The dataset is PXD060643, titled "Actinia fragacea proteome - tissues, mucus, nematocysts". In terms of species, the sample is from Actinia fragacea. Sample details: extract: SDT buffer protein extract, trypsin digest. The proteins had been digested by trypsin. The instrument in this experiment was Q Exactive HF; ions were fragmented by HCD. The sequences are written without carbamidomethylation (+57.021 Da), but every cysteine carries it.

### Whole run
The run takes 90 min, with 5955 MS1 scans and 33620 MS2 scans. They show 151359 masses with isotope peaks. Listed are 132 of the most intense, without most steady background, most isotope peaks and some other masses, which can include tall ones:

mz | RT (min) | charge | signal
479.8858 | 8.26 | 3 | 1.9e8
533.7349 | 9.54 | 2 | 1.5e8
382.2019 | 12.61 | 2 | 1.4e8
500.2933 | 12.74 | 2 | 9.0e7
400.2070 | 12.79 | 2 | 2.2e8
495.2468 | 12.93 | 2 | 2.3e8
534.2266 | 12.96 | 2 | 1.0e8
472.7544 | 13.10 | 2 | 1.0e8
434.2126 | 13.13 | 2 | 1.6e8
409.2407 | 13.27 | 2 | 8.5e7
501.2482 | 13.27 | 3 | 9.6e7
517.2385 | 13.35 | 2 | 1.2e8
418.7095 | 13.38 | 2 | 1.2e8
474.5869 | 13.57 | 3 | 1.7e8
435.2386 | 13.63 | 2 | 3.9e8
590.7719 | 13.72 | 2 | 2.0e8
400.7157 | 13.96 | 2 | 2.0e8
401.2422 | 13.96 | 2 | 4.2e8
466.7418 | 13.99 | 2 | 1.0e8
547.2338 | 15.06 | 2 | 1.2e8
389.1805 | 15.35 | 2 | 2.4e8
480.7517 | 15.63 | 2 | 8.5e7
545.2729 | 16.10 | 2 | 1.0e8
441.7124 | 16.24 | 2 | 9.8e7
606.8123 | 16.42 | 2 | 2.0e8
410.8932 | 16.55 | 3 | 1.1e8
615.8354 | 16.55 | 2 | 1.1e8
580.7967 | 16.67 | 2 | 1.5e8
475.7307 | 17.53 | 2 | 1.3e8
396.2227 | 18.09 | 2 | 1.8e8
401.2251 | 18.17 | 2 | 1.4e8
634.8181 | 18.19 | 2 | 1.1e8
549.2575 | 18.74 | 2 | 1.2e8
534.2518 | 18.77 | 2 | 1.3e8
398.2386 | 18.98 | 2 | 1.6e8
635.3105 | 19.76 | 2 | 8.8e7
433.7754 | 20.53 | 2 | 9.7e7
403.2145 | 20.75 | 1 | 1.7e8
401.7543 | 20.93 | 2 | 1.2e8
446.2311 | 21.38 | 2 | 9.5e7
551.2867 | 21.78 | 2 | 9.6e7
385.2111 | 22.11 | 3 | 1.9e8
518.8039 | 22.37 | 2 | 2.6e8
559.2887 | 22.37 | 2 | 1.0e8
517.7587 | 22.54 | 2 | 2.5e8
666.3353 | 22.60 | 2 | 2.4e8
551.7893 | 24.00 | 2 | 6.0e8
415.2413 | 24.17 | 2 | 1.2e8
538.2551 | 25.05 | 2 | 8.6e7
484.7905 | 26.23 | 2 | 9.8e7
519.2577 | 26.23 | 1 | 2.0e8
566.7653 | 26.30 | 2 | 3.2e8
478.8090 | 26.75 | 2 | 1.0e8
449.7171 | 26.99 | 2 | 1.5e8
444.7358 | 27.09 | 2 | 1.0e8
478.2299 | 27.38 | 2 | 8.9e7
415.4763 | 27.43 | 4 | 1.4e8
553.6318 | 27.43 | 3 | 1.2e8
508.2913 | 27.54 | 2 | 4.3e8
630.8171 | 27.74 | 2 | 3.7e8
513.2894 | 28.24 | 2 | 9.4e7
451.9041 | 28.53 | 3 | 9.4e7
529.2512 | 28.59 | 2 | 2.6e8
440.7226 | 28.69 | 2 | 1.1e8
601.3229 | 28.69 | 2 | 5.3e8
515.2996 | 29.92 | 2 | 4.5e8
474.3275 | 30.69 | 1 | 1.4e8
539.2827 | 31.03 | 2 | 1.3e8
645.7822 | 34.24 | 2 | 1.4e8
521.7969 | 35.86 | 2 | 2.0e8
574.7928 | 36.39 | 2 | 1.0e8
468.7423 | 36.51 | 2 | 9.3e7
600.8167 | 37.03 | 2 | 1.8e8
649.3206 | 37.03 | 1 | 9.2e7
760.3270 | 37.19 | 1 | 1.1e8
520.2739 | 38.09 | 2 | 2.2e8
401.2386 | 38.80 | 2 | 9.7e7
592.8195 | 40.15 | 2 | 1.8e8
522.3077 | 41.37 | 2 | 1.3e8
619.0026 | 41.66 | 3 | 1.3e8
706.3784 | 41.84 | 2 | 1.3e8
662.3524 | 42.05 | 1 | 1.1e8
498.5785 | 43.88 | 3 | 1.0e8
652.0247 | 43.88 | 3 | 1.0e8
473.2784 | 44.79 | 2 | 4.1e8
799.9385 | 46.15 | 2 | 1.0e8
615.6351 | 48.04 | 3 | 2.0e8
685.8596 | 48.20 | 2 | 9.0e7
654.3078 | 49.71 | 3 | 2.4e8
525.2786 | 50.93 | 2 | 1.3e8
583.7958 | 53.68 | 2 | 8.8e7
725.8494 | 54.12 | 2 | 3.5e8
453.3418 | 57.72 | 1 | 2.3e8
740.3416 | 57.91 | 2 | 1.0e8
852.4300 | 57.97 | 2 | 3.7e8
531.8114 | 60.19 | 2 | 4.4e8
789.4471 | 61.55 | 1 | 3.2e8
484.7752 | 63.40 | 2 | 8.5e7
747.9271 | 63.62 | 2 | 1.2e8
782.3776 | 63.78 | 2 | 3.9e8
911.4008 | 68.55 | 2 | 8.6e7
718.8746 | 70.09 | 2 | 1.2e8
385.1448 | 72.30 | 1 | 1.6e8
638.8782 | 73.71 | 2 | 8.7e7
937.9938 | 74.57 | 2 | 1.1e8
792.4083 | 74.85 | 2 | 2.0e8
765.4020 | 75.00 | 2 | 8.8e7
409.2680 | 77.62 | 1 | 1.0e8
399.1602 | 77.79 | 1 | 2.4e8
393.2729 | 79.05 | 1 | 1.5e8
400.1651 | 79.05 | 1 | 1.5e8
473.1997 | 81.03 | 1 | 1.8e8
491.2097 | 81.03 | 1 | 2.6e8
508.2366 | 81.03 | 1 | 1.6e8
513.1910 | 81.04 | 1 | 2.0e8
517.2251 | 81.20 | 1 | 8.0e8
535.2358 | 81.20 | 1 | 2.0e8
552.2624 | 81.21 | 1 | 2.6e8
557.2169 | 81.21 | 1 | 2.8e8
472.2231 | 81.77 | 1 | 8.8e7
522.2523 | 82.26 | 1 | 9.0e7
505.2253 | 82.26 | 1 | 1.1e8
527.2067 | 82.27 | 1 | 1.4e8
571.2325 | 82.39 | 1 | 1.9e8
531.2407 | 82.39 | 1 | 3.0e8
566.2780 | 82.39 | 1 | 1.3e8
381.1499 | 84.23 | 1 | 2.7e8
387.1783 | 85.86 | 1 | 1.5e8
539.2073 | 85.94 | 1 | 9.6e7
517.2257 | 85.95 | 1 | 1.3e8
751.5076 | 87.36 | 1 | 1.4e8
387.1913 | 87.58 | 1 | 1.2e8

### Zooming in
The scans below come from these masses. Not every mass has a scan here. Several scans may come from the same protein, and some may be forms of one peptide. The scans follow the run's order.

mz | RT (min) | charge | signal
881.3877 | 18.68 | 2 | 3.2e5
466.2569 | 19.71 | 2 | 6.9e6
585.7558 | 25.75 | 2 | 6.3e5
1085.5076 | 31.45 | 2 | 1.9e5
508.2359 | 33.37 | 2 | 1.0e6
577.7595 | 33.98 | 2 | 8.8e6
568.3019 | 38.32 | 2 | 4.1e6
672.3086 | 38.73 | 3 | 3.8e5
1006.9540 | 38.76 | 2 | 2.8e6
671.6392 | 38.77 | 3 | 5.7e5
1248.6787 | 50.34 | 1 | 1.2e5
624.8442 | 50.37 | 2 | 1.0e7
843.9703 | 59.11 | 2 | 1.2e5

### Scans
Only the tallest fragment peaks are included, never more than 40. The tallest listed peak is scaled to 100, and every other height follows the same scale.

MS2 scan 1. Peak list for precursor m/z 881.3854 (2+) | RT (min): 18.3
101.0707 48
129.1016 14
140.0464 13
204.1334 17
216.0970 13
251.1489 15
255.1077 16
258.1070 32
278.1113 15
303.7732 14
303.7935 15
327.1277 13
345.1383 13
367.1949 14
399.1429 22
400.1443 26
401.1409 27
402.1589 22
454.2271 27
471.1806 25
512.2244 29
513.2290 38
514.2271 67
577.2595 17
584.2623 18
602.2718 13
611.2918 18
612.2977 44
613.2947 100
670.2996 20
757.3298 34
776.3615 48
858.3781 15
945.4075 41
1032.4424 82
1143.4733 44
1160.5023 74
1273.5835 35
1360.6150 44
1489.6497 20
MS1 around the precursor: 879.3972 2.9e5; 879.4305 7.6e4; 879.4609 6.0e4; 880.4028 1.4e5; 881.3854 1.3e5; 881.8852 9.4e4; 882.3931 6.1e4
What each peak is:
mz,ion
204.1334,y2+ +GK
367.1949,y3+ +Y
454.2271,y4+ +S
670.2996,y6+ +SE
757.3298,y7+ +S
858.3781,y8+ +T
945.4075,y9+ +S
1032.4424,y10+ +S
1160.5023,y11+ +Q
1273.5835,y12+ +I
1360.6150,y13+ +S
1489.6497,y14+ +E
402.1589,b4+
602.2718,b6+ +SI
129.1016,y1-H2O+
1143.4733,y11-NH3+
255.1077,b3-H2O+
471.1806,b5-H2O+
584.2623,b6-H2O+
216.0970,int(SQ)
258.1070,int(QE)
327.1277,int(SQE-H2O)
345.1383,int(SQE)
101.0707,immonium Q
Best hit: GSQESIQSSTSSESYGK (confidence 99%)
Source protein: Oxysterol-binding protein (LOC116308046, A0A6P8J3T1, Actinia tenebrosa)

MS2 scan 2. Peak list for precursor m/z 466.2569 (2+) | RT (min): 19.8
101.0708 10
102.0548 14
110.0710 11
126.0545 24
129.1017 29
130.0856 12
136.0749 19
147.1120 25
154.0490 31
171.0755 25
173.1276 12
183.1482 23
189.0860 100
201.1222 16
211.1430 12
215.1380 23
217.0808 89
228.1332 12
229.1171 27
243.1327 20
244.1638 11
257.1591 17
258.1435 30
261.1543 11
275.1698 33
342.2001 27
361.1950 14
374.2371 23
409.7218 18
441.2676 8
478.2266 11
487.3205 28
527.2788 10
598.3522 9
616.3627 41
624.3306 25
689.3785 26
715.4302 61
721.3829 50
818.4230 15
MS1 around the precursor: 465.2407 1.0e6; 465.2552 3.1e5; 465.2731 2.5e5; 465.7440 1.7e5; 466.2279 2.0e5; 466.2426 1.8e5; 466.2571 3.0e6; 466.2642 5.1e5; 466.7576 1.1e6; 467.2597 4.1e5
What each peak is:
mz,ion
147.1120,y1+ +K
275.1698,y2+ +Q
374.2371,y3+ +V
487.3205,y4+ +L
244.1638,y4++
616.3627,y5+ +E
715.4302,y6+ +V
217.0808,b2+ +SE
129.1017,y1-H2O+
130.0856,y1-NH3+
257.1591,y2-H2O+
258.1435,y2-NH3+
598.3522,y5-H2O+
189.0860,a2+
201.1222,int(EV-CO)
215.1380,int(EL-CO)
228.1332,int(VQ)
229.1171,int(EV)
243.1327,int(EL)
342.2001,int(VEL)
441.2676,int(VELV)
101.0708,immonium Q
102.0548,immonium E
Best hit: SEVELVQK (confidence 99%)
Source protein: Creatine kinase B-type-like (LOC116301274, A0A6P8IH34, Actinia tenebrosa)

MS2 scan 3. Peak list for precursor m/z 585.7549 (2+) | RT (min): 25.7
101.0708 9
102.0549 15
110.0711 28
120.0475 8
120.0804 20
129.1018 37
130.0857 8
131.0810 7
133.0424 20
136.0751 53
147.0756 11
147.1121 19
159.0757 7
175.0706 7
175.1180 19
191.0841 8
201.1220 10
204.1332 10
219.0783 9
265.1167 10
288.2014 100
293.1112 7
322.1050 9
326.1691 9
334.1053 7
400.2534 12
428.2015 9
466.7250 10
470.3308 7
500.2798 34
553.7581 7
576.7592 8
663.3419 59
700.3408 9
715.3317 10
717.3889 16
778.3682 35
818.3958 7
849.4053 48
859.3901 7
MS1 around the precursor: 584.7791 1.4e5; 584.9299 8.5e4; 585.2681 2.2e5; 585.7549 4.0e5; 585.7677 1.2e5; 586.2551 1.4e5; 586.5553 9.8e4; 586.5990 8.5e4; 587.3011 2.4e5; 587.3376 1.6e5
What each peak is:
mz,ion
175.1180,y1+ +R
288.2014,y2+ +L
500.2798,y4+ +PD
663.3419,y5+ +Y
778.3682,y6+ +D
849.4053,y7+ +A
175.0706,b2+ +SS
322.1050,b3+ +M(ox)
147.0756,a2+
553.7581,precursor-CH4SO++
191.0841,int(M(ox)A-CO)
219.0783,int(M(ox)A)
326.1691,int(PDL)
334.1053,int(M(ox)AD)
136.0751,immonium Y
Best hit: SSM(ox)ADYPDLR (confidence 99%)
Source protein: Creatine kinase B-type-like (LOC116301274, A0A6P8IH34, Actinia tenebrosa)

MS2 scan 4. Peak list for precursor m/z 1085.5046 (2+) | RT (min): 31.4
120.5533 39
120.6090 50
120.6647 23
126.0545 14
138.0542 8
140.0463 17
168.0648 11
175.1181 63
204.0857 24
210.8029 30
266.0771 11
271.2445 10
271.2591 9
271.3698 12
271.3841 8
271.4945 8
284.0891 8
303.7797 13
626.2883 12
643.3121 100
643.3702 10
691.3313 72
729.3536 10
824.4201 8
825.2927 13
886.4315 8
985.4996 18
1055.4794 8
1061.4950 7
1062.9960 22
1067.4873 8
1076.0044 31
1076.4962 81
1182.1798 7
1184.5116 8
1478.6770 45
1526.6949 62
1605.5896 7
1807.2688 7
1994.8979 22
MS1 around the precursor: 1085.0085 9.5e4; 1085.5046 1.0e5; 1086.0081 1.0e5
What each peak is:
mz,ion
175.1181,y1+ +R
691.3313,y6+
1184.5116,y11+
1526.6949,y15+
643.3121,b7+
886.4315,b10+ +TAA
985.4996,b11+ +V
1478.6770,b16+
1994.8979,b21+
626.2883,b7-NH3+
1076.0044,precursor-H2O++
1076.4962,precursor-NH3++
Best hit: RGTGGVDTAAVGGTYDISNSDR as its M+1 isotope (confidence 60%)
Source protein: Creatine kinase B-type-like (LOC116301274, A0A6P8IH34, Actinia tenebrosa), if the peptide is right

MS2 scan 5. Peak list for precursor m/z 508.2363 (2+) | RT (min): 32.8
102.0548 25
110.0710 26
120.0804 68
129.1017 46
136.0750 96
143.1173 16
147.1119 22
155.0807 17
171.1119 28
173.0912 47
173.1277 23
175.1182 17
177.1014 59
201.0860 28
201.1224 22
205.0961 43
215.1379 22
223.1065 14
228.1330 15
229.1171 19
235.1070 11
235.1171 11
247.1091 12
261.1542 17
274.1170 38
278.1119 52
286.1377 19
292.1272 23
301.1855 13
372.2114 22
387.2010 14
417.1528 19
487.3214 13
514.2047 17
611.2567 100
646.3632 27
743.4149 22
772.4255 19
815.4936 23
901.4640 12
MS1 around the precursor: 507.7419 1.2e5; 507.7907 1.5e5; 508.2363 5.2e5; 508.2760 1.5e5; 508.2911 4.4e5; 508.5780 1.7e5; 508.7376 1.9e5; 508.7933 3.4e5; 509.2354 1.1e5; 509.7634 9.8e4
What each peak is:
mz,ion
417.1528,y3+ +HCT
514.2047,y4+ +P
611.2567,y5+ +P
205.0961,b2+ +GF
292.1272,b3+ +S
102.0548,y1-H2O+
274.1170,b3-H2O+
387.2010,b4-H2O+
177.1014,a2+
110.0710,immonium H
120.0804,immonium F
Best hit: GFSLPPHCT (confidence 99%)
Source protein: Creatine kinase B-type-like (LOC116301274, A0A6P8IH34, Actinia tenebrosa)

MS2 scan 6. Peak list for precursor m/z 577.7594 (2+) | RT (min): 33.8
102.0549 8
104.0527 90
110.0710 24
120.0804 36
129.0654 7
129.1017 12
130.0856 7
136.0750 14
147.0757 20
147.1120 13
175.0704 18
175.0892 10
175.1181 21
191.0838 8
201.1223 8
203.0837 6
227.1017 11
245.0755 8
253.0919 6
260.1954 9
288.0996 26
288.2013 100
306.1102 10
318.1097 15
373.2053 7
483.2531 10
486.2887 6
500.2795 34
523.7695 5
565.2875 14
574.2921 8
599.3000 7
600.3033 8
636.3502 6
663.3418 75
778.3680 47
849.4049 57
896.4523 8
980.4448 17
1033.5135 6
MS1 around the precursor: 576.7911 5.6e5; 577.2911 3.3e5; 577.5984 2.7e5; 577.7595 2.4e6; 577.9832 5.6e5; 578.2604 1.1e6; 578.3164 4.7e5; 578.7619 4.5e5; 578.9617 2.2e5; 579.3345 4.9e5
Compared with scan 3, this peptide measures about 15.99 Da lighter. Recurring here: that scan's b2+, y1+, y2+, y4+, y5+, y6+ and y7+. Moved by the same mass: that scan's b3+ to 306.1102.
What each peak is:
mz,ion
175.1181,y1+ +R
288.2013,y2+ +L
500.2795,y4+ +PD
663.3418,y5+ +Y
778.3680,y6+ +D
849.4049,y7+ +A
980.4448,y8+ +M
175.0704,b2+ +SS
306.1102,b3+ +M
483.2531,y4-NH3+
288.0996,b3-H2O+
147.0757,a2+
175.0892,int(MA-CO)
203.0837,int(MA)
318.1097,int(MAD)
104.0527,immonium M
136.0750,immonium Y
Best hit: SSMADYPDLR (confidence 99%)
Source protein: Creatine kinase B-type-like (LOC116301274, A0A6P8IH34, Actinia tenebrosa)

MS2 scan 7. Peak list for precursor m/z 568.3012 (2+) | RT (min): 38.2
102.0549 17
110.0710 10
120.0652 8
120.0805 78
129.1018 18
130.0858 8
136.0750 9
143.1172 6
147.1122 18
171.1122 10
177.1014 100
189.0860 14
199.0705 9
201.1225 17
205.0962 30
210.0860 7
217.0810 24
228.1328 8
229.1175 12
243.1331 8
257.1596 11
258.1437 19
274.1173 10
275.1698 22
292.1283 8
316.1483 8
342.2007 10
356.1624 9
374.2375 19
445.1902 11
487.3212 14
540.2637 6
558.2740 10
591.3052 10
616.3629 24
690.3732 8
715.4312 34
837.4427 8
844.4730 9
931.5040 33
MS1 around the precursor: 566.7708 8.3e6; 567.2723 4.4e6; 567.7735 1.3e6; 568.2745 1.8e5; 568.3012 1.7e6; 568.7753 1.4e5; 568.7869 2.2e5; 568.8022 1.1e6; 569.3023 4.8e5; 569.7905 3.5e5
Relative to scan 2, this peptide measures about 204.09 Da heavier. Shared peaks include scan 2's y1+, y2+, y3+, y4+, y5+ and y6+.
What each peak is:
mz,ion
147.1122,y1+ +K
275.1698,y2+ +Q
374.2375,y3+ +V
487.3212,y4+ +L
616.3629,y5+ +E
715.4312,y6+ +V
844.4730,y7+ +E
931.5040,y8+ +S
205.0962,b2+ +GF
292.1283,b3+ +S
129.1018,y1-H2O+
130.0858,y1-NH3+
257.1596,y2-H2O+
258.1437,y2-NH3+
274.1173,b3-H2O+
177.1014,a2+
189.0860,int(SE-CO)
199.0705,int(SE-H2O)
201.1225,int(EV-CO)
217.0810,int(SE)
228.1328,int(VQ)
229.1175,int(EV)
243.1331,int(EL)
316.1483,int(SEV)
342.2007,int(VEL)
445.1902,int(SEVE)
102.0549,immonium E
120.0805,immonium F
Best hit: GFSEVELVQK (confidence 99%)
Source protein: Creatine kinase B-type-like (LOC116301274, A0A6P8IH34, Actinia tenebrosa)

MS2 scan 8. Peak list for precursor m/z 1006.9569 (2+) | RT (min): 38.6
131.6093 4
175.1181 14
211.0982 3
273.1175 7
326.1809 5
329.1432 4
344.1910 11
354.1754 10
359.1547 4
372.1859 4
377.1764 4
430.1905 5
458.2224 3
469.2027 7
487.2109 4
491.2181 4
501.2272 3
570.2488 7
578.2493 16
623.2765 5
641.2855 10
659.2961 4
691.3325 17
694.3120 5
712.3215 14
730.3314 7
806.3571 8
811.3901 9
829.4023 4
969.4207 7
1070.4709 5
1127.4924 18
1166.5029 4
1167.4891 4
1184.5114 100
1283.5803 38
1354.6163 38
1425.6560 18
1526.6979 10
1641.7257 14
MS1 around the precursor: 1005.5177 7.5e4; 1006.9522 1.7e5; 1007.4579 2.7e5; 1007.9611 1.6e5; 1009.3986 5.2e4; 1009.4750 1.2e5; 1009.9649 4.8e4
What each peak is:
mz,ion
175.1181,y1+ +R
377.1764,y3+ +SD
491.2181,y4+ +N
578.2493,y5+ +S
691.3325,y6+ +I
806.3571,y7+ +D
969.4207,y8+ +Y
1070.4709,y9+ +T
1127.4924,y10+ +G
1184.5114,y11+ +G
1283.5803,y12+ +V
1354.6163,y13+ +A
1425.6560,y14+ +A
1526.6979,y15+ +T
1641.7257,y16+ +D
273.1175,b4+
372.1859,b5+ +V
487.2109,b6+ +D
659.2961,b8+ +TA
730.3314,b9+ +A
829.4023,b10+ +V
1166.5029,y11-H2O+
1167.4891,y11-NH3+
354.1754,b5-H2O+
469.2027,b6-H2O+
570.2488,b7-H2O+
641.2855,b8-H2O+
712.3215,b9-H2O+
811.3901,b10-H2O+
344.1910,a5+
329.1432,int(GGVD)
359.1547,int(DTAA)
430.1905,int(DISN)
Best hit: GTGGVDTAAVGGTYDISNSDR (confidence 99%)
Source protein: Creatine kinase B-type-like (LOC116301274, A0A6P8IH34, Actinia tenebrosa)

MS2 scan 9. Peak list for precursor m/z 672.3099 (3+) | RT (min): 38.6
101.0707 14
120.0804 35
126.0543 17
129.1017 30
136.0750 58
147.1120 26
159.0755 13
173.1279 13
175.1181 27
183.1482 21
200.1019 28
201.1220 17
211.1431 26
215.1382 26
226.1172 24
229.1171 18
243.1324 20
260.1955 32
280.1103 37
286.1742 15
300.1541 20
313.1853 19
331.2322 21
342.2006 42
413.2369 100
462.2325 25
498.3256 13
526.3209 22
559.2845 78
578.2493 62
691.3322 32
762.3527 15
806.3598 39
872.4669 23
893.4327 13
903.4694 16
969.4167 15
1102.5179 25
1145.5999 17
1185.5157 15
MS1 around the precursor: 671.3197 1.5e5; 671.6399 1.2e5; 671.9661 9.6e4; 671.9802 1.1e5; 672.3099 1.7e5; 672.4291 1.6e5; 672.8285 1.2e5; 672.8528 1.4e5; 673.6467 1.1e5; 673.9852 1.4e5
What each peak is:
mz,ion
175.1181,y1+ +R
578.2493,y5+
691.3322,y6+ +I
806.3598,y7+ +D
969.4167,y8+ +Y
159.0755,b2+ +GT
136.0750,immonium Y
Best hit: GTGGVDTAAVGGTYDISNSDR as its M+2 isotope (confidence 90%)
Source protein: Creatine kinase B-type-like (LOC116301274, A0A6P8IH34, Actinia tenebrosa)

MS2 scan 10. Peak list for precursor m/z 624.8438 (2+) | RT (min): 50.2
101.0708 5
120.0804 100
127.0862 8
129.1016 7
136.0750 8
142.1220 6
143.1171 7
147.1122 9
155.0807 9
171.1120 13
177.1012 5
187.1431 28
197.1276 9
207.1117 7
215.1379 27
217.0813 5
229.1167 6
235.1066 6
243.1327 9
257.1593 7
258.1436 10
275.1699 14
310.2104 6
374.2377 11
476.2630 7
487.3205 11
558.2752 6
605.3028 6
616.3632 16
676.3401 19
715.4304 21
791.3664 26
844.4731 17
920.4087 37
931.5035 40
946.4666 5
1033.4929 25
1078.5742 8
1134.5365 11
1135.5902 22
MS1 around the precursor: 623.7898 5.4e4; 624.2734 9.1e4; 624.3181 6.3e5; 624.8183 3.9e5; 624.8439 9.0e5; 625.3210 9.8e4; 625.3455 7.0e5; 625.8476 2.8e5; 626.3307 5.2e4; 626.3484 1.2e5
Compared with scan 7, the neutral mass is about 113.09 Da heavier. The peaks in common include scan 7's y1+, y2+, y3+, y4+, y5+, y6+, y7+ and y8+.
What each peak is:
mz,ion
147.1122,y1+ +K
275.1699,y2+ +Q
374.2377,y3+ +V
487.3205,y4+ +L
616.3632,y5+ +E
715.4304,y6+ +V
844.4731,y7+ +E
931.5035,y8+ +S
1078.5742,y9+ +F
1135.5902,y10+ +G
171.1120,b2+ +LG
129.1016,y1-H2O+
257.1593,y2-H2O+
258.1436,y2-NH3+
143.1171,a2+
207.1117,int(FS-CO)
215.1379,int(EL-CO)
217.0813,int(SE)
229.1167,int(EV)
235.1066,int(FS)
243.1327,int(EL)
101.0708,immonium Q
120.0804,immonium F
Best hit: LGFSEVELVQK (confidence 99%)
Source protein: Creatine kinase B-type-like (LOC116301274, A0A6P8IH34, Actinia tenebrosa)

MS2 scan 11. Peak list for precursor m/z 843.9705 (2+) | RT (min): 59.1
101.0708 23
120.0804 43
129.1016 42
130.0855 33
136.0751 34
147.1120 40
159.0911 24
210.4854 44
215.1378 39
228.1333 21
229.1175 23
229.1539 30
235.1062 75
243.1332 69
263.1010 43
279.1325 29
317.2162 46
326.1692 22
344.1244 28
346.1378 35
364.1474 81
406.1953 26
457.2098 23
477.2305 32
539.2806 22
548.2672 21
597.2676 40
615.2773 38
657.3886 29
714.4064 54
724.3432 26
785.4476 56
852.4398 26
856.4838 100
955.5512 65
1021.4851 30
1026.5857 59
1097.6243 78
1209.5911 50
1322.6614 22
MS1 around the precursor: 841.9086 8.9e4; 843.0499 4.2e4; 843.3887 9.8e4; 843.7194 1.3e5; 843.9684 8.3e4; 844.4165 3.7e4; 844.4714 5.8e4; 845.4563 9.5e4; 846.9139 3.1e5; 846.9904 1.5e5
What each peak is:
mz,ion
147.1120,y1+ +K
317.2162,y3+ +GI
657.3886,y7+
714.4064,y8+ +G
785.4476,y9+ +A
856.4838,y10+ +A
955.5512,y11+ +V
1026.5857,y12+ +A
1097.6243,y13+ +A
243.1332,b2+ +IE
406.1953,b3+ +Y
477.2305,b4+ +A
129.1016,y1-H2O+
130.0855,y1-NH3+
215.1378,a2+
235.1062,int(YA)
346.1378,int(EYA-H2O)
364.1474,int(EYA)
136.0751,immonium Y
Best hit: IEYALAAVAAGGPSVGIK (confidence 99%)
Source protein: Proteasome subunit alpha type (LOC116299572, A0A6P8I685, Actinia tenebrosa)

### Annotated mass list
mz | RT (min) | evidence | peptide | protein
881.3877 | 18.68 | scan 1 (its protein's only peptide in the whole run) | GSQESIQSSTSSESYGK | Oxysterol-binding protein (A0A6P8J3T1) (rests on one peptide)
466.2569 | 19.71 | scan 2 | SEVELVQK | Creatine kinase B-type-like (A0A6P8IH34)
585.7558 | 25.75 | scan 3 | SSM(ox)ADYPDLR | Creatine kinase B-type-like (A0A6P8IH34)
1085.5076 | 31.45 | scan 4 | RGTGGVDTAAVGGTYDISNSDR as its M+1 isotope (uncertain) | Creatine kinase B-type-like (A0A6P8IH34), if the peptide is right
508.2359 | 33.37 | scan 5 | GFSLPPHCT | Creatine kinase B-type-like (A0A6P8IH34)
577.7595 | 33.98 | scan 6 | SSMADYPDLR | Creatine kinase B-type-like (A0A6P8IH34)
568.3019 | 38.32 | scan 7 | GFSEVELVQK | Creatine kinase B-type-like (A0A6P8IH34)
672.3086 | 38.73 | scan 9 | GTGGVDTAAVGGTYDISNSDR as its M+2 isotope | Creatine kinase B-type-like (A0A6P8IH34)
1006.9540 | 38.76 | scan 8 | GTGGVDTAAVGGTYDISNSDR | Creatine kinase B-type-like (A0A6P8IH34)
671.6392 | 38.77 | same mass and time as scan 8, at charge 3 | GTGGVDTAAVGGTYDISNSDR | Creatine kinase B-type-like (A0A6P8IH34)
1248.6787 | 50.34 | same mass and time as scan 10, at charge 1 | LGFSEVELVQK | Creatine kinase B-type-like (A0A6P8IH34)
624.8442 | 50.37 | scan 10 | LGFSEVELVQK | Creatine kinase B-type-like (A0A6P8IH34)
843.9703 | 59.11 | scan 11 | IEYALAAVAAGGPSVGIK | Proteasome subunit alpha type (A0A6P8I685)

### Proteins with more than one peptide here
- Scans 2, 3, 5, 6, 7, 8, 9 and 10: 6 peptides of Creatine kinase B-type-like (LOC116301274, A0A6P8IH34, Actinia tenebrosa). These scans cover residues 48-57, 171-179 and 353-384 of its 411 residues. Scan 4 may belong here too.